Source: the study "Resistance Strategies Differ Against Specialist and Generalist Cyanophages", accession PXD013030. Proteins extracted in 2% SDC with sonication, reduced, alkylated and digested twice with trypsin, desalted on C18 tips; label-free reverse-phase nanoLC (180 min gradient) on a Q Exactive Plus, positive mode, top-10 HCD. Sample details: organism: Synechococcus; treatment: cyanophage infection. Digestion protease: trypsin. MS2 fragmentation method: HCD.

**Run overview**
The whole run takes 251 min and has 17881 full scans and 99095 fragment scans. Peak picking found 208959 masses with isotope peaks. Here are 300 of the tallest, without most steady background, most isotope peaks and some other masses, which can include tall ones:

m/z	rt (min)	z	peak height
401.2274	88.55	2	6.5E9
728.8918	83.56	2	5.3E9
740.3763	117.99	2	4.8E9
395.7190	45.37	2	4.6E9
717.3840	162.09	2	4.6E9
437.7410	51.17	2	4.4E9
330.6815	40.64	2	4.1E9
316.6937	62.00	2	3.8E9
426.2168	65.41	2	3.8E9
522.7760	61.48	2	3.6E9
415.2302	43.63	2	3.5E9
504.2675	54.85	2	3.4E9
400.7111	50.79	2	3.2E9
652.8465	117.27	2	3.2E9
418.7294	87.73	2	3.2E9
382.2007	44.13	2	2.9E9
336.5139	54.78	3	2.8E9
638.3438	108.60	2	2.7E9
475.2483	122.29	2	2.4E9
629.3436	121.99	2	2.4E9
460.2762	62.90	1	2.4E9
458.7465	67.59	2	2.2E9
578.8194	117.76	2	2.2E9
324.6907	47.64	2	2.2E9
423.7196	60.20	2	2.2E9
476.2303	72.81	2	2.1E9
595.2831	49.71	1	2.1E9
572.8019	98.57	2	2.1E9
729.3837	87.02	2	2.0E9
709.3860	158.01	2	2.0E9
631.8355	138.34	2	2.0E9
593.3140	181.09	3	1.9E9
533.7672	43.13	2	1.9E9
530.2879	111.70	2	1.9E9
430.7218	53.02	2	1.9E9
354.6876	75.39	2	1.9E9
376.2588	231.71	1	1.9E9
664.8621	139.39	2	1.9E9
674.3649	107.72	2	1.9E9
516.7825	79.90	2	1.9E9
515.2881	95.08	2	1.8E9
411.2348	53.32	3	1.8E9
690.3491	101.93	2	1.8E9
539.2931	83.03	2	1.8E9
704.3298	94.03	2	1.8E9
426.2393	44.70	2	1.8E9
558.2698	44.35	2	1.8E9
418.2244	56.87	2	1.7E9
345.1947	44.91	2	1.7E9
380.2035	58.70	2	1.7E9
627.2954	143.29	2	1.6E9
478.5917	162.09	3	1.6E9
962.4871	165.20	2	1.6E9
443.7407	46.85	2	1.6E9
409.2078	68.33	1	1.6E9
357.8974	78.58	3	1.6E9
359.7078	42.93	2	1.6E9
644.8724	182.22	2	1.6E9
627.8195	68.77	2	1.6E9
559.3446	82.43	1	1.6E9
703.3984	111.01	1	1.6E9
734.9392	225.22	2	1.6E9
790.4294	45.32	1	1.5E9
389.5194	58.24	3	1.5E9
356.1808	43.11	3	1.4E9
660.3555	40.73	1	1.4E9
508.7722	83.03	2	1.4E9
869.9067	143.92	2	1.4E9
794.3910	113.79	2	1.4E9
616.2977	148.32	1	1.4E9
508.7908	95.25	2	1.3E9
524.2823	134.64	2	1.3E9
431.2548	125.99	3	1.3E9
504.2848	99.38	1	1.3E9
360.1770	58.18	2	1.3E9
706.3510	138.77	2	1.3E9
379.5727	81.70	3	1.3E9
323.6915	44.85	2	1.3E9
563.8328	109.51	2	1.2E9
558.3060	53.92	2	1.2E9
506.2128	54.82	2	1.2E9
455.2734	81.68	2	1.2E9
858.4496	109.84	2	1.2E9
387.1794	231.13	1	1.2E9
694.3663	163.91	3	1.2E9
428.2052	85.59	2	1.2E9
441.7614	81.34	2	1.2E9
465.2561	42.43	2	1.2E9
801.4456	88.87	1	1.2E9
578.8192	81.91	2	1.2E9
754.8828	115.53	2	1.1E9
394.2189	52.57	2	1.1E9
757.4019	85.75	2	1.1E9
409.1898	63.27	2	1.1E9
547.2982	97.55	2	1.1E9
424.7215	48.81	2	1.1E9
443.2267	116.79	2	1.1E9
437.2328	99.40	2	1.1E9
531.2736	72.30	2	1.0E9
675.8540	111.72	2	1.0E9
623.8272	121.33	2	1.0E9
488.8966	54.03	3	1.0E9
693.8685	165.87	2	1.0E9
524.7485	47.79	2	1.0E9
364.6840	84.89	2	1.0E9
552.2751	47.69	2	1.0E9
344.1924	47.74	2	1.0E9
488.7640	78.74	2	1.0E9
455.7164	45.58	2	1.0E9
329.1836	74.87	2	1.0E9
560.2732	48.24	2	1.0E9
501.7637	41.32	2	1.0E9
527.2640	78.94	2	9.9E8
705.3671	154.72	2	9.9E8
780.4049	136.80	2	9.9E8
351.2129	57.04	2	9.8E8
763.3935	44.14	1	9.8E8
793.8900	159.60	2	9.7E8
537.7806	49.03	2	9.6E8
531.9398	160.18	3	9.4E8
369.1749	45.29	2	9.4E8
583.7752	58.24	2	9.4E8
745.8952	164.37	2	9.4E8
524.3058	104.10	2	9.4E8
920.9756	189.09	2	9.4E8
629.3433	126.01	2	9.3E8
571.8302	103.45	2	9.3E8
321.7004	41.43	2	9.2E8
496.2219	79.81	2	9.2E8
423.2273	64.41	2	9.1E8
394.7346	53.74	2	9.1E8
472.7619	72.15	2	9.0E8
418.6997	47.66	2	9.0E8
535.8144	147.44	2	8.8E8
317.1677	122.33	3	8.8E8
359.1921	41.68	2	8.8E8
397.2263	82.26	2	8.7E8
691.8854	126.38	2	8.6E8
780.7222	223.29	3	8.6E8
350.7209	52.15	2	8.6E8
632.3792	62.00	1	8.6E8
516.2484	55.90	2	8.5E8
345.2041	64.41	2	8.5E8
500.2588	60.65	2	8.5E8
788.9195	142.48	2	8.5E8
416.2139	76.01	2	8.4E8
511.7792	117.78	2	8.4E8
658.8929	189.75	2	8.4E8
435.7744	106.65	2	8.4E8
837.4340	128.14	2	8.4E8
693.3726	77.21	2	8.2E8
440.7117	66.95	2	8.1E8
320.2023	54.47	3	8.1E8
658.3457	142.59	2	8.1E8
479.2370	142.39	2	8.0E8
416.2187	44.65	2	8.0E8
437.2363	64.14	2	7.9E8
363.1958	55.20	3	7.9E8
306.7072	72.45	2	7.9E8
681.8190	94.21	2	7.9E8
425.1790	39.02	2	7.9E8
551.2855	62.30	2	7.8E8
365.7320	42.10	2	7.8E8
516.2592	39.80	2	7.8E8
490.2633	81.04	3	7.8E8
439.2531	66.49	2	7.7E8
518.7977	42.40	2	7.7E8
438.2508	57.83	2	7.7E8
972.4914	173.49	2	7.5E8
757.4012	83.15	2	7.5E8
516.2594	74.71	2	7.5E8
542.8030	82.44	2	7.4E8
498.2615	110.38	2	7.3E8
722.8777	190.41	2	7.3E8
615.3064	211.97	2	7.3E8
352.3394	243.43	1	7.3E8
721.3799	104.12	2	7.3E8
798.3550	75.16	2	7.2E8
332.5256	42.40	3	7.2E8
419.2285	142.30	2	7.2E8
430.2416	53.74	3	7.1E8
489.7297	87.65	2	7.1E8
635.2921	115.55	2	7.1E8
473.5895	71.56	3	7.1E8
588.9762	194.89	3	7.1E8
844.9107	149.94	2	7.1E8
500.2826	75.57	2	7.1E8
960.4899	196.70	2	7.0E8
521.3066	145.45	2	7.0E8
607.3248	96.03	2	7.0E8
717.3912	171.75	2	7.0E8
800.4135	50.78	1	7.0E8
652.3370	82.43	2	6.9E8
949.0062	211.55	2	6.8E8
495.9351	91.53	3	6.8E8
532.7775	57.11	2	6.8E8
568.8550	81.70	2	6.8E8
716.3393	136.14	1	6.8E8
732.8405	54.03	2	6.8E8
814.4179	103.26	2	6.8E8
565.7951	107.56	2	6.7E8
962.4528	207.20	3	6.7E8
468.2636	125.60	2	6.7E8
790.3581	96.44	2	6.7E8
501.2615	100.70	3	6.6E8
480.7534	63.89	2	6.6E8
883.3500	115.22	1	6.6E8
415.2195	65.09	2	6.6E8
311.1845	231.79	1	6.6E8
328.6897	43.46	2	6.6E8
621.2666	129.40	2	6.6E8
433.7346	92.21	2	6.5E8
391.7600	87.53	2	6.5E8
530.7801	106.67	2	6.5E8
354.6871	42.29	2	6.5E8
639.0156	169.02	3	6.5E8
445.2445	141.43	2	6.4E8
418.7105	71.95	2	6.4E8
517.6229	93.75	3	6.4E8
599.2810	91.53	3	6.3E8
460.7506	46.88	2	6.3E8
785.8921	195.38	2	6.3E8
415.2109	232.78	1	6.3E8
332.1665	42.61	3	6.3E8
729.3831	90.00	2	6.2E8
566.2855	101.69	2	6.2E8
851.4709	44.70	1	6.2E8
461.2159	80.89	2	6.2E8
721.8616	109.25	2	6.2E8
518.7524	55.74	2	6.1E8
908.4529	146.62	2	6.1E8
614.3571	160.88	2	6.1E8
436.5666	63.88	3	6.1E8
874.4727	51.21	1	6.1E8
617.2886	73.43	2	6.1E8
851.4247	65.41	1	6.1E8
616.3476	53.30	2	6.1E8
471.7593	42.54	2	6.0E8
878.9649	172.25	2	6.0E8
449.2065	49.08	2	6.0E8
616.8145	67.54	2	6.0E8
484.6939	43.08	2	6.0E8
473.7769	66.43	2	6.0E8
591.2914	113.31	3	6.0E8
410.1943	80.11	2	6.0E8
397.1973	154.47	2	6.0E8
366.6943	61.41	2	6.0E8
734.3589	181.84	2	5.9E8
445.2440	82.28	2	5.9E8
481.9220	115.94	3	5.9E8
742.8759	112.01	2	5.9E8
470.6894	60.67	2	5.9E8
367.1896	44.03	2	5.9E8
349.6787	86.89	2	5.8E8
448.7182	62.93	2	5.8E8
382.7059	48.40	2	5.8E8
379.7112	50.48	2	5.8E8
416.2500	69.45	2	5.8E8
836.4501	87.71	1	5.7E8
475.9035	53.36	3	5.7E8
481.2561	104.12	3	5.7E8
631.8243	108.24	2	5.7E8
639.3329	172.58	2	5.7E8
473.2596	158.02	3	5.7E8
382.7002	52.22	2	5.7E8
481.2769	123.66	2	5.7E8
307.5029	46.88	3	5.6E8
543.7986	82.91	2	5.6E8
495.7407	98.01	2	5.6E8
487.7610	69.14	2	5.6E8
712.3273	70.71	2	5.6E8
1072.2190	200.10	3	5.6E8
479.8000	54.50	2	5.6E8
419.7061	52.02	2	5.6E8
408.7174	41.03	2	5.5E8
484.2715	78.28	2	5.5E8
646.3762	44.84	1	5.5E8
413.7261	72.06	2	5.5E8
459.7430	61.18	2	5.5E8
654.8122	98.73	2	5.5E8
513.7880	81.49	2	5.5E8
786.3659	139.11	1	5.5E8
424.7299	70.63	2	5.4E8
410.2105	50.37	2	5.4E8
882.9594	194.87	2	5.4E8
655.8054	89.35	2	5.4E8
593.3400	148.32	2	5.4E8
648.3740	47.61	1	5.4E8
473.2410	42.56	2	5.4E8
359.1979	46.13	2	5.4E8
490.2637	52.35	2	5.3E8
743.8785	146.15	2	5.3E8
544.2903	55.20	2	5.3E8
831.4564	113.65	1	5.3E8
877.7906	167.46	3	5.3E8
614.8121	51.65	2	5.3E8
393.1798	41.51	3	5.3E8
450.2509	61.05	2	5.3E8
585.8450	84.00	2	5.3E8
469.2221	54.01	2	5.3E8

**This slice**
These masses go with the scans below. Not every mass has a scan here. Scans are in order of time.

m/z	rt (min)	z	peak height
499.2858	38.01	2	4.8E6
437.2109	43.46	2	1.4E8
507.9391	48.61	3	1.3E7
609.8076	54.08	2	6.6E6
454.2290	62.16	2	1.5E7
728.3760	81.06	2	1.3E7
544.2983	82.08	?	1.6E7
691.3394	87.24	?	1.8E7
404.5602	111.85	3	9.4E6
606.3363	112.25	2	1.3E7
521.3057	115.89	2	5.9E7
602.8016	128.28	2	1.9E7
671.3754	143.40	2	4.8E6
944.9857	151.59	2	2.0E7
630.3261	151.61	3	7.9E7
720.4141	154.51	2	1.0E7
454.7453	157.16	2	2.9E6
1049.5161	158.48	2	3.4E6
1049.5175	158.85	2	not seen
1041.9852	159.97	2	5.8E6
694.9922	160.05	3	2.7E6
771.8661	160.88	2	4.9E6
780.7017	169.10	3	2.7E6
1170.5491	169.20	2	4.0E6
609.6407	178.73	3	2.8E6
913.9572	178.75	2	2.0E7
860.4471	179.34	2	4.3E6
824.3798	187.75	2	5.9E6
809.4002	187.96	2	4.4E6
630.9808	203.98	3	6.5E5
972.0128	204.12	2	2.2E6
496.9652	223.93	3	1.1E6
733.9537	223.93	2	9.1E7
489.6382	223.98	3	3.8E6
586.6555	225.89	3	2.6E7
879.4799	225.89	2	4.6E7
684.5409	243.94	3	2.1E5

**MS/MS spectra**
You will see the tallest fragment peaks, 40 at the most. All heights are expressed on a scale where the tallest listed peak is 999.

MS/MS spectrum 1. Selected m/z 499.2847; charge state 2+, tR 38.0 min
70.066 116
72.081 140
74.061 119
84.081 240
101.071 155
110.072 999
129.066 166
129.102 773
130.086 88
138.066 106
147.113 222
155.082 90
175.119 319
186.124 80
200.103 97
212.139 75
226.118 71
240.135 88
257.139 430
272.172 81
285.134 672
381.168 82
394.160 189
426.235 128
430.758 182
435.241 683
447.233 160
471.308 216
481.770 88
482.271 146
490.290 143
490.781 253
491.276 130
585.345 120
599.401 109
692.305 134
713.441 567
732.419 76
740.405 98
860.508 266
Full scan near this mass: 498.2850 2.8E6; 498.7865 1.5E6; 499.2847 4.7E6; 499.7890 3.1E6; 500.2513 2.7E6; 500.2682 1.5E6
Leading candidate: HFNKPARK
Probability correct: 0.90
Other candidates: none found
Fragment matches:
- 70.07: immonium P
- 84.08: immonium K-NH3
- 110.07: immonium H
- 129.10: y1-H2O
- 130.09: y1-NH3
- 147.11: y1
- 257.14: a2
- 285.13: b2
- 381.17: b3-H2O
- 426.24: b7++
- 430.76: y7++
- 471.31: y4
- 599.40: y5
- 713.44: y6
- 860.51: y7

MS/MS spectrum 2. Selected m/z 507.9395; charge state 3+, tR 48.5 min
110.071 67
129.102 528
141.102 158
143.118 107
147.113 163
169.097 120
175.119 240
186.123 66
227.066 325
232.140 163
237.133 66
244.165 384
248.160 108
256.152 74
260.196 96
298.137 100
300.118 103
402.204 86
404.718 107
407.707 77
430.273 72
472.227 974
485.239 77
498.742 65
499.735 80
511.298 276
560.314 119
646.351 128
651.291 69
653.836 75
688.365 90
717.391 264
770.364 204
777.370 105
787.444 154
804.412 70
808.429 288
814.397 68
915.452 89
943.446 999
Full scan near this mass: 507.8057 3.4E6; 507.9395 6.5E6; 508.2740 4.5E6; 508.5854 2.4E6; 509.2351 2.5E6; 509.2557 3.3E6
Leading candidate: KSPD[+57.0215]TKPAEPAAPR
Probability correct: 0.15
Other candidates: KSPDTK[+57.0215]PAEPAAPR - 0.15; K[+57.0215]SPDTKPAEPAAPR - 0.05; something unlisted - 0.65
Fragment matches for the first candidate:
- 175.12: y1
- 256.15: y5++
- 404.72: y8++
- 485.24: b4
- 511.30: y5
- 653.84: y12++
- 808.43: y8

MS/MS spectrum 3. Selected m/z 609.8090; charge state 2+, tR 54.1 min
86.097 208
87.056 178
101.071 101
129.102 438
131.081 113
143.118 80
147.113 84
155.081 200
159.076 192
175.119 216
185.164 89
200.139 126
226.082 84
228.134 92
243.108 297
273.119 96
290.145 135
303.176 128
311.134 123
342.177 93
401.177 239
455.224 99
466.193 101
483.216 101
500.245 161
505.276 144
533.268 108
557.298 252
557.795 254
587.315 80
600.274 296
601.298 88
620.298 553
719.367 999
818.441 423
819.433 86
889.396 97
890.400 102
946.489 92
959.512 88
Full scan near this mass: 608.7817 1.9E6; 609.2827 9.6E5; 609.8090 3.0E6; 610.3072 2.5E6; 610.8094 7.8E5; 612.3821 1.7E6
Leading candidate: SANQVVSTEQR
Probability correct: 0.99
Other candidates: none found
Fragment matches:
- 87.06: immonium N
- 101.07: immonium Q
- 131.08: a2
- 159.08: b2
- 175.12: y1
- 200.14: internal QV-CO
- 228.13: internal QV
- 243.11: internal NQ
- 273.12: b3
- 303.18: y2
- 342.18: internal NQV
- 401.18: b4
- 483.22: b5-NH3
- 500.25: b5
- 533.27: y4
- 601.30: p-NH3++
- 620.30: y5
- 719.37: y6
- 818.44: y7
- 946.49: y8

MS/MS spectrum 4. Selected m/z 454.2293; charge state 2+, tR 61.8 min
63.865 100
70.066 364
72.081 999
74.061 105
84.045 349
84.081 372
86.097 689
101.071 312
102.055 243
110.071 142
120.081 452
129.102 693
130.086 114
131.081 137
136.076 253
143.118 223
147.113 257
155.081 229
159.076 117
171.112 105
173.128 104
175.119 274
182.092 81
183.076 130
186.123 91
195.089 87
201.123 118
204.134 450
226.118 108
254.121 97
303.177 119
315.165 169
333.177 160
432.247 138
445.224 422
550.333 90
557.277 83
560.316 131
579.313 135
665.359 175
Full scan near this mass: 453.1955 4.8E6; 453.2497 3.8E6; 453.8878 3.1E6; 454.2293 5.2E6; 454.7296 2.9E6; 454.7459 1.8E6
Leading candidate: QAEFVEGK
Probability correct: 0.99
Other candidates: none found
Fragment matches:
- 72.08: immonium V
- 84.05: immonium E-H2O
- 84.08: immonium K-NH3
- 101.07: a1
- 102.06: immonium E
- 120.08: immonium F
- 129.10: y1-H2O
- 130.09: y1-NH3
- 147.11: y1
- 182.09: b2-H2O
- 183.08: b2-NH3
- 186.12: y2-H2O
- 204.13: y2
- 315.17: y3-H2O
- 333.18: y3
- 432.25: y4
- 445.22: p-H2O++
- 557.28: b5-H2O
- 579.31: y5

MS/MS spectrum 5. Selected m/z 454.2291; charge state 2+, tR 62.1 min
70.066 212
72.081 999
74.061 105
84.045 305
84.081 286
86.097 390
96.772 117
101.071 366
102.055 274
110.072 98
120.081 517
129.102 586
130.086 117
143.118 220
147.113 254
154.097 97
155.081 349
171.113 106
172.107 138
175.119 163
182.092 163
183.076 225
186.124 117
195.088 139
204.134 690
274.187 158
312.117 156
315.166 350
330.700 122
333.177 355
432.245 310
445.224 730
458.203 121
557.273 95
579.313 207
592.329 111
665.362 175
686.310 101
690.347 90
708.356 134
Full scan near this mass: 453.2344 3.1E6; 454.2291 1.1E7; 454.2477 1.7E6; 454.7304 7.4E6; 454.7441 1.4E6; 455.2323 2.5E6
Same precursor as scan 4 and at about the same time. Shared peaks include that scan's y1, y2, y3, y4 and y5.
Leading candidate: QAEFVEGK
Probability correct: 0.99
Other candidates: none found
Fragment matches:
- 72.08: immonium V
- 84.05: immonium E-H2O
- 84.08: immonium K-NH3
- 101.07: a1
- 102.06: immonium E
- 120.08: immonium F
- 129.10: y1-H2O
- 130.09: y1-NH3
- 147.11: y1
- 172.11: a2
- 182.09: b2-H2O
- 183.08: b2-NH3
- 186.12: y2-H2O
- 204.13: y2
- 312.12: b3-NH3
- 315.17: y3-H2O
- 333.18: y3
- 432.25: y4
- 445.22: p-H2O++
- 458.20: b4-H2O
- 557.27: b5-H2O
- 579.31: y5
- 686.31: b6-H2O
- 690.35: y6-H2O
- 708.36: y6

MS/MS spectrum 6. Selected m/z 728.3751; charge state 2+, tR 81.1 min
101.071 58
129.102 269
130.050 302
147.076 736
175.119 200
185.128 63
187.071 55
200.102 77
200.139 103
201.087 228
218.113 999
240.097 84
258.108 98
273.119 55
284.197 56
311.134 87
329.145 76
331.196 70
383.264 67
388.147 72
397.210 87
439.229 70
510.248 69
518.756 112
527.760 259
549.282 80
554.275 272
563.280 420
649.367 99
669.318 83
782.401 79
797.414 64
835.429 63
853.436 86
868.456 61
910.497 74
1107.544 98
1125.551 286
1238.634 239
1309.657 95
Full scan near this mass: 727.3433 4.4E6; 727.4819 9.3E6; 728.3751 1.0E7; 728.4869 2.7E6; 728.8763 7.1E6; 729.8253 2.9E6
Leading candidate: EQAKPIADSNAIAQ
Probability correct: 0.99
Other candidates: none found
Fragment matches:
- 101.07: immonium Q
- 130.05: y1-NH3
- 147.08: y1
- 185.13: internal IA
- 187.07: internal AD
- 200.10: y2-H2O
- 200.14: internal AK
- 201.09: y2-NH3
- 218.11: y2
- 240.10: b2-H2O
- 258.11: b2
- 273.12: internal SNA
- 311.13: b3-H2O
- 329.15: b3
- 331.20: y3
- 388.15: internal ADSN
- 397.21: internal PIAD
- 439.23: b4-H2O
- 518.76: b10-H2O++
- 527.76: b10++
- 554.28: b11-H2O++
- 563.28: b11++
- 649.37: b6-H2O
- 835.43: b8-H2O
- 853.44: b8
- 1107.54: b11-H2O
- 1125.55: b11
- 1238.63: b12

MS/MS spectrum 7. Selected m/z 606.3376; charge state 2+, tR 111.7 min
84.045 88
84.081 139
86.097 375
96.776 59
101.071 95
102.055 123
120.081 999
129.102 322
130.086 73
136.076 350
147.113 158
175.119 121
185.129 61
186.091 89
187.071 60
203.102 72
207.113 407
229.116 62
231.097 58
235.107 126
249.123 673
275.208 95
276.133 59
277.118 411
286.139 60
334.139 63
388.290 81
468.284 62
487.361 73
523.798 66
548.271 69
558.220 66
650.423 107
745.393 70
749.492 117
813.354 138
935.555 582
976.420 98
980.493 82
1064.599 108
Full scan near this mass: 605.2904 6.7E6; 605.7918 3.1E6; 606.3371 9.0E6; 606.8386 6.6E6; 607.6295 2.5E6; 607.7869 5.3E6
Leading candidate: FEGEVYVLKK
Probability correct: 0.99
Other candidates: none found
Fragment matches:
- 84.05: immonium E-H2O
- 84.08: immonium K-NH3
- 86.10: immonium L/I
- 102.06: immonium E
- 120.08: immonium F
- 129.10: y1-H2O
- 130.09: y1-NH3
- 136.08: immonium Y
- 147.11: y1
- 187.07: internal EG
- 229.12: internal EV
- 249.12: a2
- 275.21: y2
- 277.12: b2
- 286.14: internal GEV
- 334.14: b3
- 388.29: y3
- 468.28: y8++
- 487.36: y4
- 523.80: y9-H2O++
- 650.42: y5
- 749.49: y6
- 935.56: y8
- 1064.60: y9

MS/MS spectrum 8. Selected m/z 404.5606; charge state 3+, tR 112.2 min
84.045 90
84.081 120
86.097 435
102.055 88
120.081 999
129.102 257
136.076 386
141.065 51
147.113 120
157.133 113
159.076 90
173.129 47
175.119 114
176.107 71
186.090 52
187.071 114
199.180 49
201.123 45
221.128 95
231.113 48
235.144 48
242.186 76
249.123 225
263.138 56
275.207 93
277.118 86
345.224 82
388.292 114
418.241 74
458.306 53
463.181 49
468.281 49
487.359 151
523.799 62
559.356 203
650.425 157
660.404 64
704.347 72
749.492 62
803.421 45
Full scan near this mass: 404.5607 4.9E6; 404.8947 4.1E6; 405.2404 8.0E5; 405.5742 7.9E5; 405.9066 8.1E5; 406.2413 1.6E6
The same neutral mass as scan 7, in a different charge state and at about the same time. The peaks in common include scan 7's b2, y1, y2, y3, y4, y5, y6 and y8++.
Leading candidate: FEGEVYVLKK
Probability correct: 0.99
Other candidates: none found
Fragment matches:
- 84.05: immonium E-H2O
- 84.08: immonium K-NH3
- 86.10: immonium L/I
- 102.06: immonium E
- 120.08: immonium F
- 129.10: y1-H2O
- 136.08: immonium Y
- 147.11: y1
- 159.08: internal EG-CO
- 187.07: internal EG
- 235.14: internal VY-CO
- 242.19: internal LK
- 249.12: a2
- 263.14: internal VY
- 275.21: y2
- 277.12: b2
- 388.29: y3
- 463.18: b4
- 468.28: y8++
- 487.36: y4
- 523.80: y9-H2O++
- 650.43: y5
- 749.49: y6

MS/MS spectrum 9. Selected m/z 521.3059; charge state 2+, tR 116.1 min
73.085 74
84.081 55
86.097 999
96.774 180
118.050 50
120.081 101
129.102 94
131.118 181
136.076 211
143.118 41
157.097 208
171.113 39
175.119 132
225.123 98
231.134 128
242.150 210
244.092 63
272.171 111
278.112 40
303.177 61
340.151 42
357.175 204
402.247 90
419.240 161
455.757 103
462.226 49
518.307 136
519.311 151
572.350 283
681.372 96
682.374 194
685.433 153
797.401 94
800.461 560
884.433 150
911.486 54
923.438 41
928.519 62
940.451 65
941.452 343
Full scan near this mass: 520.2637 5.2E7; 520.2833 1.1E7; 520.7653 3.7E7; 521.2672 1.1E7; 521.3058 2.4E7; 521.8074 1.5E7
Leading candidate: IQDIGLVGAR
Probability correct: 0.99
Other candidates: none found
Fragment matches:
- 86.10: immonium L/I
- 129.10: internal VG-CO
- 143.12: internal IG-CO
- 157.10: internal VG
- 171.11: internal IG
- 175.12: y1
- 225.12: b2-NH3
- 242.15: b2
- 244.09: internal QD
- 303.18: y3
- 340.15: b3-NH3
- 357.18: b3
- 402.25: y4
- 455.76: y9-H2O++
- 572.35: y6
- 685.43: y7
- 800.46: y8
- 911.49: y9-NH3
- 928.52: y9

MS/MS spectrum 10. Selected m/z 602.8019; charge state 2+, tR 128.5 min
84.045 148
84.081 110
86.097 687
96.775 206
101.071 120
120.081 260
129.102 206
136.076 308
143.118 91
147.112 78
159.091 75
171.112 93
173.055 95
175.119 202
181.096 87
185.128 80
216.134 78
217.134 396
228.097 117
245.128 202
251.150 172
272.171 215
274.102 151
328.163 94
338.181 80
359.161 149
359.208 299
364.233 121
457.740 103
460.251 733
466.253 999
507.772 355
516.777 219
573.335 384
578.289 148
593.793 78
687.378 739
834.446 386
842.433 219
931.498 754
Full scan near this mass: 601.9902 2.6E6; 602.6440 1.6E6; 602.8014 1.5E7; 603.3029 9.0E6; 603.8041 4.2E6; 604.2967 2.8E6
Leading candidate: GDTPFNITSPR
Probability correct: 0.99
Other candidates: none found
Fragment matches:
- 86.10: immonium L/I
- 120.08: immonium F
- 173.06: b2
- 175.12: y1
- 217.13: internal PF-CO
- 245.13: internal PF
- 272.17: y2
- 274.10: b3
- 359.21: y3
- 457.74: y8-NH3++
- 460.25: y4
- 466.25: y8++
- 507.77: y9-H2O++
- 516.78: y9++
- 573.34: y5
- 593.79: p-H2O++
- 687.38: y6
- 834.45: y7
- 931.50: y8

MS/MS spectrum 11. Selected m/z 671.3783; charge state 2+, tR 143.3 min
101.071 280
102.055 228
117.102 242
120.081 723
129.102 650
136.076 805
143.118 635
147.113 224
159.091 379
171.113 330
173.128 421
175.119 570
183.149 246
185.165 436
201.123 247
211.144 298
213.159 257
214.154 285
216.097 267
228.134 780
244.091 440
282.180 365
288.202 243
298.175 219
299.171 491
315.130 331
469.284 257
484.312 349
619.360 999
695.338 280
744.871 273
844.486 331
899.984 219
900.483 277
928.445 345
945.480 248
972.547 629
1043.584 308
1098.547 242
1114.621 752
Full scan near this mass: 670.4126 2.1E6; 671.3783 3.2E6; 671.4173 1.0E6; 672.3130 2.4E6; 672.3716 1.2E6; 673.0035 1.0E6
Leading candidate: VQAAGAGADLISLR
Probability correct: 0.90
Other candidates: none found
Fragment matches:
- 101.07: immonium Q
- 175.12: y1
- 228.13: b2
- 244.09: internal GAD
- 288.20: y2
- 299.17: b3
- 315.13: internal AGAD
- 844.49: y8
- 972.55: y10
- 1043.58: y11
- 1114.62: y12

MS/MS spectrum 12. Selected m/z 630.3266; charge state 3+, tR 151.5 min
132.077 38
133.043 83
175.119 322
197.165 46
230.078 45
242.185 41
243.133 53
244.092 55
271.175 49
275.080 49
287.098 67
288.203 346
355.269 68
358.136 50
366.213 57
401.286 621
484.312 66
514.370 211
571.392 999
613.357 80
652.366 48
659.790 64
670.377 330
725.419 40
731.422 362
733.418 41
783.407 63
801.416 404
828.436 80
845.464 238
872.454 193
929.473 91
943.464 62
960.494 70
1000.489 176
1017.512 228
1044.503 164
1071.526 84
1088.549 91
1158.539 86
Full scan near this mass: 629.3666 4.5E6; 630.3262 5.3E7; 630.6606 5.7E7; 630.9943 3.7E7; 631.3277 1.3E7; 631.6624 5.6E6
Leading candidate: KLLEEGMAGDNC[+57.0215]GLLLR
Probability correct: 0.99
Other candidates: none found
Fragment matches:
- 133.04: immonium C(cam)
- 175.12: y1
- 230.08: internal DN
- 242.19: b2
- 243.13: internal LE
- 244.09: internal AGD
- 271.18: y2-NH3
- 275.08: internal NC[+57.0215]
- 287.10: internal GDN
- 288.20: y2
- 355.27: b3
- 358.14: internal AGDN
- 366.21: y6++
- 401.29: y3
- 484.31: b4
- 514.37: y4
- 571.39: y5
- 613.36: b5
- 652.37: b6-H2O
- 659.79: b12++
- 670.38: b6
- 731.42: y6
- 783.41: b7-H2O
- 801.42: b7
- 828.44: y7-NH3
- 845.46: y7
- 872.45: b8
- 929.47: b9
- 943.46: y8-NH3
- 960.49: y8
- 1000.49: y9-NH3
- 1017.51: y9
- 1044.50: b10
- 1071.53: y10-NH3
- 1088.55: y10
- 1158.54: b11

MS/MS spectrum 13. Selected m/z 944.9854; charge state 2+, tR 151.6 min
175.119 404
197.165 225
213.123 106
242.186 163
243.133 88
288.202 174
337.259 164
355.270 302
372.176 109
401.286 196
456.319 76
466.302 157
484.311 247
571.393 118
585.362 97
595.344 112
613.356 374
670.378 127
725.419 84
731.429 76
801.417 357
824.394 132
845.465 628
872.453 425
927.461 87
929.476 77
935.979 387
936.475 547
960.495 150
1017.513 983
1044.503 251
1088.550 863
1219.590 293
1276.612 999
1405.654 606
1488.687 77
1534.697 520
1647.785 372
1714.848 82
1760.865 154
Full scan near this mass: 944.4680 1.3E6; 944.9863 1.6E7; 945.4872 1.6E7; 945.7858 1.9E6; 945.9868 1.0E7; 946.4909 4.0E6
The same neutral mass as scan 12, at another charge and at about the same time. The peaks in common include that scan's y2, y3, y5, y6, y7, y8, y9 and y10.
Leading candidate: KLLEEGMAGDNC[+57.0215]GLLLR
Probability correct: 0.99
Other candidates: none found
Fragment matches:
- 175.12: y1
- 242.19: b2
- 243.13: internal LE
- 288.20: y2
- 337.26: b3-H2O
- 355.27: b3
- 372.18: internal LEE
- 401.29: y3
- 456.32: a4
- 466.30: b4-H2O
- 484.31: b4
- 571.39: y5
- 585.36: a5
- 595.34: b5-H2O
- 613.36: b5
- 670.38: b6
- 731.43: y6
- 801.42: b7
- 824.39: y15++
- 845.47: y7
- 872.45: b8
- 929.48: b9
- 935.98: p-H2O++
- 936.48: p-NH3++
- 960.50: y8
- 1017.51: y9
- 1044.50: b10
- 1088.55: y10
- 1219.59: y11
- 1276.61: y12
- 1405.65: y13
- 1488.69: b14
- 1534.70: y14
- 1647.79: y15
- 1714.85: b16
- 1760.87: y16

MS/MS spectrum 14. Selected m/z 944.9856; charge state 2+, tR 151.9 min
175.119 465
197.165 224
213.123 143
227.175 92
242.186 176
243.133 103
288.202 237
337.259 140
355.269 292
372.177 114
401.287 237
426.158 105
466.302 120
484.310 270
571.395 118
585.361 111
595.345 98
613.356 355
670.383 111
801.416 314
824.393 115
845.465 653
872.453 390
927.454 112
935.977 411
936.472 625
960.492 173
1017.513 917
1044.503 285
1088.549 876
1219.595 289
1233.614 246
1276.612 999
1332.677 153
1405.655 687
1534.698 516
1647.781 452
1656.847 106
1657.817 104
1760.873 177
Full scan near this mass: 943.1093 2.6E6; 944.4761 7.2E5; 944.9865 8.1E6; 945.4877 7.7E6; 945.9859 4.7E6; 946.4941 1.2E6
Same precursor as scan 13 and at about the same time. The peaks in common include that scan's y10, y11, y12, y13, y14, y15, y15++ and y16.
Leading candidate: KLLEEGMAGDNC[+57.0215]GLLLR
Probability correct: 0.99
Other candidates: none found
Fragment matches:
- 175.12: y1
- 227.18: internal LL
- 242.19: b2
- 243.13: internal LE
- 288.20: y2
- 337.26: b3-H2O
- 355.27: b3
- 372.18: internal LEE
- 401.29: y3
- 466.30: b4-H2O
- 484.31: b4
- 571.40: y5
- 585.36: a5
- 595.35: b5-H2O
- 613.36: b5
- 670.38: b6
- 801.42: b7
- 824.39: y15++
- 845.47: y7
- 872.45: b8
- 935.98: p-H2O++
- 936.47: p-NH3++
- 960.49: y8
- 1017.51: y9
- 1044.50: b10
- 1088.55: y10
- 1219.60: y11
- 1276.61: y12
- 1405.66: y13
- 1534.70: y14
- 1647.78: y15
- 1760.87: y16

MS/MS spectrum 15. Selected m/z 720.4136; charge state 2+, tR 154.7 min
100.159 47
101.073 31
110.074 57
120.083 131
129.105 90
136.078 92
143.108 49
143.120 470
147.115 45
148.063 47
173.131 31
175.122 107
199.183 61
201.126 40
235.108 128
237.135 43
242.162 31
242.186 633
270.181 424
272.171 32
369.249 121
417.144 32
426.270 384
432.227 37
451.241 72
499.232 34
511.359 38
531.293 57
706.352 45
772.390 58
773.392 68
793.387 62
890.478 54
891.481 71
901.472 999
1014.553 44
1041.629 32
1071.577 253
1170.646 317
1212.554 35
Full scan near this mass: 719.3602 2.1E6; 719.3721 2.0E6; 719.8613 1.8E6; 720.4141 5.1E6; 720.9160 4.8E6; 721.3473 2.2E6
Leading candidate: [+57.0215]-LVVGIPSGVTGVER
Probability correct: 0.40
Other candidates: something unlisted - 0.60
Fragment matches:
- 175.12: y1
- 242.19: a2
- 270.18: b2
- 369.25: b3
- 426.27: b4
- 451.24: y9++
- 901.47: y9
- 1014.55: y10
- 1071.58: y11
- 1170.65: y12

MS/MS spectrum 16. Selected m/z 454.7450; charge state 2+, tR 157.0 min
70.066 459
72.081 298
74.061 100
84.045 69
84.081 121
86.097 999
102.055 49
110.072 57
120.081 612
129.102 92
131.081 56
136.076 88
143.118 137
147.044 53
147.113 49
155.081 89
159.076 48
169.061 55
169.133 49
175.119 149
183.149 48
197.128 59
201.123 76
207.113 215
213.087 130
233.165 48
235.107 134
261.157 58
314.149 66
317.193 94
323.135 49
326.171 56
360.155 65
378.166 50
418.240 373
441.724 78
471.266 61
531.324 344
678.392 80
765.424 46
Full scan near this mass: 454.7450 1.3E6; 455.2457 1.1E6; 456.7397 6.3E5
Leading candidate: [+42.0106]-TSFLTAAR
Probability correct: 0.99
Other candidates: none found
Fragment matches:
- 74.06: immonium T
- 86.10: immonium L/I
- 120.08: immonium F
- 175.12: y1
- 207.11: internal SF-CO
- 213.09: b2-H2O
- 233.17: internal FL-CO
- 235.11: internal SF
- 261.16: internal FL
- 317.19: y3
- 360.16: b3-H2O
- 378.17: b3
- 418.24: y4
- 531.32: y5
- 678.39: y6
- 765.42: y7

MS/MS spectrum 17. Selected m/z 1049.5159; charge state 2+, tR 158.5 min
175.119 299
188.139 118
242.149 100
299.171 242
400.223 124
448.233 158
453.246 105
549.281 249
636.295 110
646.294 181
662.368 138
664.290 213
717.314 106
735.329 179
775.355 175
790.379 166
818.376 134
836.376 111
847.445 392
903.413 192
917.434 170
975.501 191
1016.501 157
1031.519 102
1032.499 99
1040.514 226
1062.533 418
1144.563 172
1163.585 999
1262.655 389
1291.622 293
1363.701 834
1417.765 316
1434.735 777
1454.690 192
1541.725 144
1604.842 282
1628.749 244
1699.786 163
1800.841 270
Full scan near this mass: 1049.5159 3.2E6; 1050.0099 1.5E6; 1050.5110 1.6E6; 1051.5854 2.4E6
Leading candidate: GYDSAGLATVTSQGQLTC[+57.0215]LR
Probability correct: 0.99
Other candidates: none found
Fragment matches:
- 175.12: y1
- 242.15: internal QL
- 299.17: internal GQL
- 448.23: y3
- 549.28: y4
- 636.30: a7
- 662.37: y5
- 664.29: b7
- 717.31: b8-H2O
- 735.33: b8
- 818.38: b9-H2O
- 836.38: b9
- 847.45: y7
- 917.43: b10-H2O
- 975.50: y8
- 1040.51: p-H2O++
- 1062.53: y9
- 1163.59: y10
- 1262.66: y11
- 1363.70: y12
- 1434.74: y13
- 1604.84: y15

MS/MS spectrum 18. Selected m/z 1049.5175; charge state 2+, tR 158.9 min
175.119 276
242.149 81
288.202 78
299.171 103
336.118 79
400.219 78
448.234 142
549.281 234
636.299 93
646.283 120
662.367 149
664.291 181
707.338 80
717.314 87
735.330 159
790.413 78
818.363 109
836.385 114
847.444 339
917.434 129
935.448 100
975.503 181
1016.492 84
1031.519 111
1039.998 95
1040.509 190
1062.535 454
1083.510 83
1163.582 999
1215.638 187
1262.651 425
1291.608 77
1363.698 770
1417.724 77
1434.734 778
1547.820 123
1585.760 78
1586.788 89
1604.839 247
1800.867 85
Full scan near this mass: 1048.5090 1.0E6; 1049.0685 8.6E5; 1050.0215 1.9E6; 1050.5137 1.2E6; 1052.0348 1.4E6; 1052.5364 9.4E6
The same precursor as scan 17 and at about the same time. Shared peaks include that scan's y7, y8, y9, y10, y11, y12, y13 and y15.
Leading candidate: GYDSAGLATVTSQGQLTC[+57.0215]LR
Probability correct: 0.99
Other candidates: none found
Fragment matches:
- 175.12: y1
- 242.15: internal QL
- 288.20: y2
- 299.17: internal GQL
- 336.12: b3
- 400.22: internal GQLT
- 448.23: y3
- 549.28: y4
- 636.30: a7
- 646.28: b7-H2O
- 662.37: y5
- 664.29: b7
- 707.34: a8
- 717.31: b8-H2O
- 735.33: b8
- 818.36: b9-H2O
- 836.39: b9
- 847.44: y7
- 917.43: b10-H2O
- 935.45: b10
- 975.50: y8
- 1040.51: p-H2O++
- 1062.54: y9
- 1163.58: y10
- 1262.65: y11
- 1363.70: y12
- 1434.73: y13
- 1547.82: y14
- 1604.84: y15

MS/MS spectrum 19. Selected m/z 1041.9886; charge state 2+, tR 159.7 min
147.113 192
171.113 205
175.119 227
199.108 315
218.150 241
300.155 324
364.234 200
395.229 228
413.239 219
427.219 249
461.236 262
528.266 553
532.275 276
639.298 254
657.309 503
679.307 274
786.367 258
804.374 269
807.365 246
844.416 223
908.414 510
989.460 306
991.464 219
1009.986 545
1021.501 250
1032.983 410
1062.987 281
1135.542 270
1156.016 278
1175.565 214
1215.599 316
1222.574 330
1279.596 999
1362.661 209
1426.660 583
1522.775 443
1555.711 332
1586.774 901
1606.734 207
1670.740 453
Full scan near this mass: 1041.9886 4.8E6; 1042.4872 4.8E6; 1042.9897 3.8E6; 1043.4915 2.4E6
Leading candidate: TPTLDEFGSNLTQM[+15.9949]ANEAK
Probability correct: 0.99
Other candidates: none found
Fragment matches:
- 147.11: y1
- 171.11: a2
- 199.11: b2
- 218.15: y2
- 300.16: b3
- 395.23: b4-H2O
- 413.24: b4
- 427.22: internal PTLD
- 461.24: y4
- 528.27: b5
- 532.28: y5
- 639.30: b6-H2O
- 657.31: b6
- 679.31: y6
- 786.37: b7-H2O
- 804.37: b7
- 807.37: y7
- 844.42: y8-CH4SO
- 908.41: y8
- 991.46: y18++
- 1009.99: p-CH4SO++
- 1021.50: y9
- 1032.98: p-H2O++
- 1135.54: y10
- 1175.57: b11
- 1215.60: y12-CH4SO
- 1222.57: y11
- 1279.60: y12
- 1362.66: y13-CH4SO
- 1426.66: y13
- 1555.71: y14
- 1606.73: y15-CH4SO
- 1670.74: y15

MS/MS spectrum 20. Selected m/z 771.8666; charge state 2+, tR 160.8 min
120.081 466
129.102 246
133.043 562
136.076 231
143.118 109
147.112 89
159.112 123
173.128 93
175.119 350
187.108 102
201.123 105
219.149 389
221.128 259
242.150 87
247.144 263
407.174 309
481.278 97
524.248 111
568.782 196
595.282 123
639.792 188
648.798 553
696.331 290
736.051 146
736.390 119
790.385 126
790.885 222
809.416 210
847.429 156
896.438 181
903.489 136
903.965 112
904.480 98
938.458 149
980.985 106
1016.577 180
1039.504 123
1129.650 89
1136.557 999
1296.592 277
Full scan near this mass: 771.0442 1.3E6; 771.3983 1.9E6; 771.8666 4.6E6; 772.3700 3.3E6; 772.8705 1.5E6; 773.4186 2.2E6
Leading candidate: FVC[+57.0215]PTEITAFSDR
Probability correct: 0.99
Other candidates: none found
Fragment matches:
- 120.08: immonium F
- 133.04: immonium C(cam)
- 175.12: y1
- 219.15: a2
- 247.14: b2
- 407.17: b3
- 524.25: y4
- 568.78: y10++
- 595.28: y5
- 639.79: y11-H2O++
- 648.80: y11++
- 696.33: y6
- 809.42: y7
- 938.46: y8
- 1039.50: y9
- 1136.56: y10
- 1296.59: y11

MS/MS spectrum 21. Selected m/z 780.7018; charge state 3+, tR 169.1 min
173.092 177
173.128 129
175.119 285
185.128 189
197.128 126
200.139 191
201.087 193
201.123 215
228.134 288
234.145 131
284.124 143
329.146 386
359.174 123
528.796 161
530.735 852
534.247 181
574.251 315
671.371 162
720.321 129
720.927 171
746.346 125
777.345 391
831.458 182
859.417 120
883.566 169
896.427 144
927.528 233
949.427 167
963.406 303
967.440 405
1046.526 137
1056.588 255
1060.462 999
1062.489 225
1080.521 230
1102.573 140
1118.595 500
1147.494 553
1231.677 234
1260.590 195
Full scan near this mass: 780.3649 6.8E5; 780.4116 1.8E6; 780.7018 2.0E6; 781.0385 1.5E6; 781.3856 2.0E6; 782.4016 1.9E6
Leading candidate: IASSGFSSTEIISPGEGWC[+57.0215]AQR
Probability correct: 0.90
Other candidates: none found
Fragment matches:
- 173.13: internal IS-CO
- 175.12: y1
- 185.13: b2
- 201.12: internal IS
- 284.12: internal PGE
- 530.74: y9++
- 534.25: y4
- 574.25: y10++
- 720.32: y5
- 777.35: y6
- 949.43: b10-H2O
- 963.41: y8
- 967.44: b10
- 1060.46: y9
- 1080.52: b11
- 1147.49: y10

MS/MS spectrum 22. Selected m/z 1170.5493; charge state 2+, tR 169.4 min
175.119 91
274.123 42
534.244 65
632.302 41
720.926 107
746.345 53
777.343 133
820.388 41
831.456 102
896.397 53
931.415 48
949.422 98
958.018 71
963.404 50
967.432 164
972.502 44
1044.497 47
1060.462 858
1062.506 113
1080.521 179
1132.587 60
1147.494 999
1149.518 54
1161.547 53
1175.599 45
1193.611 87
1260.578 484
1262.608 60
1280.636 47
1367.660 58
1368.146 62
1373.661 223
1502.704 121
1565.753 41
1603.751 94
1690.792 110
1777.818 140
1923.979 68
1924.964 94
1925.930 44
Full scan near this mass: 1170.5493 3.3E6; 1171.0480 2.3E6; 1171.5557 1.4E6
The same neutral mass as scan 21, in a different charge state and at about the same time. The peaks in common include that scan's b10, b11, y1, y4, y6, y8, y9 and y10.
Leading candidate: IASSGFSSTEIISPGEGWC[+57.0215]AQR
Probability correct: 0.99
Other candidates: none found
Fragment matches:
- 175.12: y1
- 534.24: y4
- 632.30: b7-H2O
- 777.34: y6
- 820.39: b9-H2O
- 949.42: b10-H2O
- 963.40: y8
- 967.43: b10
- 1060.46: y9
- 1062.51: b11-H2O
- 1080.52: b11
- 1147.49: y10
- 1161.55: p-H2O++
- 1175.60: b12-H2O
- 1193.61: b12
- 1260.58: y11
- 1280.64: b13
- 1373.66: y12
- 1502.70: y13
- 1603.75: y14
- 1690.79: y15
- 1777.82: y16

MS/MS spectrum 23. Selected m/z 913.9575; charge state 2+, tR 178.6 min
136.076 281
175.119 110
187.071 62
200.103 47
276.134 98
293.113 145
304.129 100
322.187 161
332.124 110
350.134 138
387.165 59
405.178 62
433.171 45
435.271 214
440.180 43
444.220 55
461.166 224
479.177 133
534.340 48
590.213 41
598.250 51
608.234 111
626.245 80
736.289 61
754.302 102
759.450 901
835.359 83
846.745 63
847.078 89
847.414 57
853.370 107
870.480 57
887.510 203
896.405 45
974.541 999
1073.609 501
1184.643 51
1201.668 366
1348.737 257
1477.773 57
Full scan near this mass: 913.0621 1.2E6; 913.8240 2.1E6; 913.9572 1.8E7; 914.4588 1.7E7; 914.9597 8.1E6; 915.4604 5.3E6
Leading candidate: EGYEFQVSQPQVIFR
Probability correct: 0.99
Other candidates: none found
Fragment matches:
- 136.08: immonium Y
- 175.12: y1
- 187.07: b2
- 276.13: internal FQ
- 293.11: internal YE
- 322.19: y2
- 332.12: b3-H2O
- 350.13: b3
- 387.17: internal EFQ-H2O
- 405.18: internal EFQ
- 435.27: y3
- 440.18: internal YEF
- 461.17: b4-H2O
- 479.18: b4
- 534.34: y4
- 598.25: a5
- 608.23: b5-H2O
- 626.25: b5
- 736.29: b6-H2O
- 754.30: b6
- 759.45: y6
- 835.36: b7-H2O
- 853.37: b7
- 870.48: y7-NH3
- 887.51: y7
- 974.54: y8
- 1073.61: y9
- 1184.64: y10-NH3
- 1201.67: y10
- 1348.74: y11
- 1477.77: y12

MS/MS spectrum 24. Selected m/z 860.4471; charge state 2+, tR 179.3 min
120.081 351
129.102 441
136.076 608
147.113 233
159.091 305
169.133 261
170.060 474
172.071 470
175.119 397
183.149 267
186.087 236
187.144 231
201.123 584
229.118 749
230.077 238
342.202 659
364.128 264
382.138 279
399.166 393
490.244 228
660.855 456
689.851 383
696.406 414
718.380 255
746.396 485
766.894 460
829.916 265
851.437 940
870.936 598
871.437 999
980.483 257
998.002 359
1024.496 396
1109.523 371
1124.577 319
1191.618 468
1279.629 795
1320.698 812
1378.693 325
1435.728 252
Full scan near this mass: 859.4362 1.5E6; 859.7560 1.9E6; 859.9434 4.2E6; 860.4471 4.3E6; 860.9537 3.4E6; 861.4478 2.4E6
Leading candidate: EVLVGIEFDAPQGPVK with a sodium ion in place of a proton (+21.982 Da); the site is not settled
Probability correct: 0.40
Other candidates: something unlisted - 0.60
Fragment matches:
- 120.08: immonium F
- 129.10: y1-H2O
- 147.11: y1
- 186.09: internal QG
- 201.12: a2
- 229.12: b2
- 342.20: b3
- 689.85: y13++
- 696.41: y7
- 746.40: y14++
- 851.44: p-H2O++
- 980.48: y9
- 1024.50: b9
- 1109.52: y10
- 1279.63: y12
- 1378.69: y13

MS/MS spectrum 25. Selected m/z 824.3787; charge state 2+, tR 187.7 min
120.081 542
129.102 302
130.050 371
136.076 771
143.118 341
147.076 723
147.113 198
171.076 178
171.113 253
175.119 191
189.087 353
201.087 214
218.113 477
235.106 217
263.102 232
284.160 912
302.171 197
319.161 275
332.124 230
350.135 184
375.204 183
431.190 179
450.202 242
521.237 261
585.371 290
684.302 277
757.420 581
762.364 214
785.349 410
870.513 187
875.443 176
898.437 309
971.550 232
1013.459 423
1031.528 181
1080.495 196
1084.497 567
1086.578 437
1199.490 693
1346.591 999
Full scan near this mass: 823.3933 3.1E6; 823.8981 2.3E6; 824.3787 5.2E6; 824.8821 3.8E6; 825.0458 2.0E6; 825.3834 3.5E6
Leading candidate: STIFDADLTYAMGDK
Probability correct: 0.99
Other candidates: none found
Fragment matches:
- 120.08: immonium F
- 129.10: y1-H2O
- 136.08: immonium Y
- 147.11: y1
- 171.08: b2-H2O
- 189.09: b2
- 235.11: internal YA
- 263.10: internal FD
- 284.16: b3-H2O
- 302.17: b3
- 319.16: y3
- 450.20: y4
- 521.24: y5
- 684.30: y6
- 785.35: y7
- 898.44: y8
- 1013.46: y9
- 1084.50: y10
- 1346.59: y12

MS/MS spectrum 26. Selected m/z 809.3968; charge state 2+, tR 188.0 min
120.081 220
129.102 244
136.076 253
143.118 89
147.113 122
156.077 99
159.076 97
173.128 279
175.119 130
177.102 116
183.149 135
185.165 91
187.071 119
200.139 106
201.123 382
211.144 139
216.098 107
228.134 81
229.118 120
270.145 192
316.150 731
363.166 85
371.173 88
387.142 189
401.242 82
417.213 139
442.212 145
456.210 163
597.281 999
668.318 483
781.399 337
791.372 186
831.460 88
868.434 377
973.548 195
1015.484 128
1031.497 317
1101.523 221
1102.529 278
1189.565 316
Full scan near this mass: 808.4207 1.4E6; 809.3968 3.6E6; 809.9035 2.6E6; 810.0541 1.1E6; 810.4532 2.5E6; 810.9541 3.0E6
Leading candidate: SLDISAYSLAPLC[+57.0215]AH
Probability correct: 0.99
Other candidates: none found
Fragment matches:
- 136.08: immonium Y
- 156.08: y1
- 159.08: internal SA
- 173.13: a2
- 183.15: internal PL-CO
- 201.12: b2
- 211.14: internal PL
- 229.12: internal LD
- 316.15: b3
- 371.17: internal PLC[+57.0215]
- 387.14: y3
- 442.21: internal APLC[+57.0215]
- 597.28: y5
- 668.32: y6
- 781.40: y7
- 868.43: y8
- 1031.50: y9
- 1102.53: y10
- 1189.57: y11

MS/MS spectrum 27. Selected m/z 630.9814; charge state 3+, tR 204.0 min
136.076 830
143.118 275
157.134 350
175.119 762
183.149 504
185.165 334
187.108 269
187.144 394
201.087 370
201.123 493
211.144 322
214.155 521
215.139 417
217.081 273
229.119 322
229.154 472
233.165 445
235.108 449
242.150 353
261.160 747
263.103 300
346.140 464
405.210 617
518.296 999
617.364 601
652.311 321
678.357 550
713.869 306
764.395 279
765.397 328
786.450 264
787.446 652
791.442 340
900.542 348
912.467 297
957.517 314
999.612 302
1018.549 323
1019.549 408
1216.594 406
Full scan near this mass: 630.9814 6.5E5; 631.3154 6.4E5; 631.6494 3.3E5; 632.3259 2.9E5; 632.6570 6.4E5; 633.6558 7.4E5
Leading candidate: DTFTPLSGDGPWVLTER
Probability correct: 0.99
Other candidates: none found
Fragment matches:
- 175.12: y1
- 217.08: b2
- 346.14: b3-H2O
- 405.21: y3
- 518.30: y4
- 617.36: y5
- 713.87: y13++
- 764.40: y14++
- 957.52: y8
- 1216.59: y11

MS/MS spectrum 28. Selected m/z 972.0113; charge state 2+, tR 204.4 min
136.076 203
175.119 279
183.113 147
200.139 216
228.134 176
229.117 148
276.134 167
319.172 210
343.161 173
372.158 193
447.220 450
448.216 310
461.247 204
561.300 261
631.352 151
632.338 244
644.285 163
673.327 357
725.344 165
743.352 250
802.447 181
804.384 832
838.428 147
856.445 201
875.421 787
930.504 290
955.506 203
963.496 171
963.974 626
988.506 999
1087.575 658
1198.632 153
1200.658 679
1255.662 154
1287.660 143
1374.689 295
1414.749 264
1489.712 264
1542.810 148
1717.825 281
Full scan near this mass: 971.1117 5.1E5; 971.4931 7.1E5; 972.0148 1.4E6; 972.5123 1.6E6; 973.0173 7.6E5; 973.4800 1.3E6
Leading candidate: LDATGADVLVLAGDAEAVSR
Probability correct: 0.99
Other candidates: none found
Fragment matches:
- 175.12: y1
- 229.12: b2
- 343.16: internal GADV
- 561.30: y5
- 632.34: y6
- 644.29: b7
- 725.34: b8-H2O
- 743.35: b8
- 804.38: y8
- 838.43: b9-H2O
- 856.45: b9
- 875.42: y9
- 955.51: b10
- 963.50: p-NH3++
- 988.51: y10
- 1087.58: y11
- 1200.66: y12
- 1414.75: y14
- 1542.81: y16

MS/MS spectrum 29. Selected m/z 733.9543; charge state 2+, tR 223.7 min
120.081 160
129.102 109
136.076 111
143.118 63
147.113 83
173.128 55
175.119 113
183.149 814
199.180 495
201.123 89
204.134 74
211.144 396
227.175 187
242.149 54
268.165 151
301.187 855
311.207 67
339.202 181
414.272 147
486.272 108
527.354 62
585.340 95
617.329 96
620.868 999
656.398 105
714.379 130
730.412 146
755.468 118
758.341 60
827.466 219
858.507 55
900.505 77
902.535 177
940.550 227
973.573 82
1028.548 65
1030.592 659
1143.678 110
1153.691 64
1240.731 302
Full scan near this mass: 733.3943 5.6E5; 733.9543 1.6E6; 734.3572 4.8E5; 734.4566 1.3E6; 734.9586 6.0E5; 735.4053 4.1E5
Leading candidate: IIPIGAFVEILPGK
Probability correct: 0.99
Other candidates: none found
Fragment matches:
- 120.08: immonium F
- 129.10: y1-H2O
- 147.11: y1
- 183.15: internal IP-CO
- 199.18: a2
- 204.13: y2
- 211.14: internal IP
- 227.18: b2
- 242.15: internal IGA
- 268.17: internal PIG
- 301.19: y3
- 339.20: internal PIGA
- 414.27: y4
- 486.27: internal PIGAF
- 527.35: y5
- 585.34: internal PIGAFV
- 620.87: y12++
- 656.40: y6
- 755.47: y7
- 902.54: y8
- 940.55: b9
- 973.57: y9
- 1030.59: y10
- 1143.68: y11
- 1240.73: y12

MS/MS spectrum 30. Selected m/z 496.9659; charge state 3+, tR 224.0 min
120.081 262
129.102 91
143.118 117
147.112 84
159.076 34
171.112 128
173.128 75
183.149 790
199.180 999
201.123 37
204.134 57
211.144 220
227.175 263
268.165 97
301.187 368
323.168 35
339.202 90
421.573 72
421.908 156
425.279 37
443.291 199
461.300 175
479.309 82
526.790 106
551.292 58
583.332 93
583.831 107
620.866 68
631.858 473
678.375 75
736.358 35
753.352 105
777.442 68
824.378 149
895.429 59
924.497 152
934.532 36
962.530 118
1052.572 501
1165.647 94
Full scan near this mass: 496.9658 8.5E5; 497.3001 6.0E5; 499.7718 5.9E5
Compared with scan 29, the neutral mass is about 21.98 Da heavier. Recurring here: that scan's b2, y1, y2 and y3. Shifted by that mass: that scan's b9 to 962.53, y6 to 678.38, y7 to 777.44, y10 to 1052.57, y11 to 1165.65.
Leading candidate: IIPIGAFVEILPGK with a sodium ion in place of a proton (+21.982 Da) (unlocalised)
Probability correct: 0.90
Other candidates: none found
Fragment matches:
- 120.08: immonium F
- 129.10: y1-H2O
- 143.12: internal IG-CO
- 147.11: y1
- 171.11: internal IG
- 183.15: internal IP-CO
- 199.18: a2
- 204.13: y2
- 211.14: internal IP
- 227.18: b2
- 268.17: internal PIG
- 301.19: y3
- 339.20: internal PIGA
- 421.57: y12+++
- 526.79: y10++
- 583.33: y11++
- 583.83: y11++ isotope
- 631.86: y12++
- 678.38: y6
- 777.44: y7
- 934.53: a9
- 962.53: b9
- 1052.57: y10
- 1165.65: y11

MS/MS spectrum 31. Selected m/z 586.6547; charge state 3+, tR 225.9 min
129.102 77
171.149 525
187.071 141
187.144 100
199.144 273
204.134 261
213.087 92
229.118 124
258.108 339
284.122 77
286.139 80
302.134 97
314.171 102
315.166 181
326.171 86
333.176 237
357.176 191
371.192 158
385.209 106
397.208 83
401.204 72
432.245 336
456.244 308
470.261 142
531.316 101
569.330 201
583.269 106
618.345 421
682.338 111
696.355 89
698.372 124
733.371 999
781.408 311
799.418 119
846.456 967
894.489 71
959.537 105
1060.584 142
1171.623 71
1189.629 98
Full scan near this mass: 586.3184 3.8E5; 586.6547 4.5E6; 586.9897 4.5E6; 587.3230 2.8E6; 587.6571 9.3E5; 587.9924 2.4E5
Leading candidate: VVDAAIETIIDSVVEGK
Probability correct: 0.99
Other candidates: none found
Fragment matches:
- 129.10: y1-H2O
- 171.15: a2
- 187.07: internal DA
- 199.14: b2
- 204.13: y2
- 229.12: internal ID
- 258.11: internal DAA
- 284.12: internal DSV-H2O
- 286.14: internal VDA
- 302.13: internal DSV
- 314.17: b3
- 315.17: y3-H2O
- 333.18: y3
- 357.18: internal VDAA
- 371.19: internal DAAI
- 385.21: b4
- 401.20: internal DSVV
- 432.25: y4
- 456.24: b5
- 531.32: y5
- 569.33: b6
- 618.35: y6
- 698.37: b7
- 733.37: y7
- 781.41: b8-H2O
- 799.42: b8
- 846.46: y8
- 894.49: b9-H2O
- 959.54: y9
- 1060.58: y10
- 1171.62: y11-H2O
- 1189.63: y11

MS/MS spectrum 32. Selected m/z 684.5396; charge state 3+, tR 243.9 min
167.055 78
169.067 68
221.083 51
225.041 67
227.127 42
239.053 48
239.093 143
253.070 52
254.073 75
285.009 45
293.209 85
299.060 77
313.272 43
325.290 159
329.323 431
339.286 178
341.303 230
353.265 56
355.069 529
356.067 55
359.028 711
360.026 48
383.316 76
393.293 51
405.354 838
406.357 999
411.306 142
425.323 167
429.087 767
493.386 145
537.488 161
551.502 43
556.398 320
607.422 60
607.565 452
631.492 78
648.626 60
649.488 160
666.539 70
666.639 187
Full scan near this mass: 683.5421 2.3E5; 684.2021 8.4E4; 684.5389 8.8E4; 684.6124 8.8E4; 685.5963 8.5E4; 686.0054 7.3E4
Leading candidate: unidentified

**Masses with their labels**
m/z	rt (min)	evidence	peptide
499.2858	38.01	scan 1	HFNKPARK
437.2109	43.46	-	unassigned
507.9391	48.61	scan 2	KSPD[+57.0215]TKPAEPAAPR (only a guess)
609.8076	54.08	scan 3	SANQVVSTEQR
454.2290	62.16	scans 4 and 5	QAEFVEGK
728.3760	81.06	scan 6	EQAKPIADSNAIAQ
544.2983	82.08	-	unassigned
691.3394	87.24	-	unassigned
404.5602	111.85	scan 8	FEGEVYVLKK
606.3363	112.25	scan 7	FEGEVYVLKK
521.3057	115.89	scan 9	IQDIGLVGAR
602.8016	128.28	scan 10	GDTPFNITSPR
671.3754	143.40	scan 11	VQAAGAGADLISLR
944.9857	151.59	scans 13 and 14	KLLEEGMAGDNC[+57.0215]GLLLR
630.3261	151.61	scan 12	KLLEEGMAGDNC[+57.0215]GLLLR
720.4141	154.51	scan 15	[+57.0215]-LVVGIPSGVTGVER (only a guess)
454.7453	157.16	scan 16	[+42.0106]-TSFLTAAR
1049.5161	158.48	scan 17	GYDSAGLATVTSQGQLTC[+57.0215]LR
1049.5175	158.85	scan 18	GYDSAGLATVTSQGQLTC[+57.0215]LR
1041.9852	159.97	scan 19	TPTLDEFGSNLTQM[+15.9949]ANEAK
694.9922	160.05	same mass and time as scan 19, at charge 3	TPTLDEFGSNLTQM[+15.9949]ANEAK
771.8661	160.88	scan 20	FVC[+57.0215]PTEITAFSDR
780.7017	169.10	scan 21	IASSGFSSTEIISPGEGWC[+57.0215]AQR
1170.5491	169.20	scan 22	IASSGFSSTEIISPGEGWC[+57.0215]AQR
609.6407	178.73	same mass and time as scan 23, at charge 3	EGYEFQVSQPQVIFR
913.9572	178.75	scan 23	EGYEFQVSQPQVIFR
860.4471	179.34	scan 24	EVLVGIEFDAPQGPVK with a sodium ion in place of a proton (+21.982 Da); the site is not settled (only a guess)
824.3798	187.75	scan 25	STIFDADLTYAMGDK
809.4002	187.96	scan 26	SLDISAYSLAPLC[+57.0215]AH
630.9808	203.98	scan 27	DTFTPLSGDGPWVLTER
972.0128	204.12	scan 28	LDATGADVLVLAGDAEAVSR
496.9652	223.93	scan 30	IIPIGAFVEILPGK, carrying a sodium ion in place of a proton (+21.982 Da) at an undetermined site
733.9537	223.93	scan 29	IIPIGAFVEILPGK
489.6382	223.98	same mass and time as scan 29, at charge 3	IIPIGAFVEILPGK
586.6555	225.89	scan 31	VVDAAIETIIDSVVEGK
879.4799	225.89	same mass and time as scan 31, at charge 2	VVDAAIETIIDSVVEGK
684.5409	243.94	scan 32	unassigned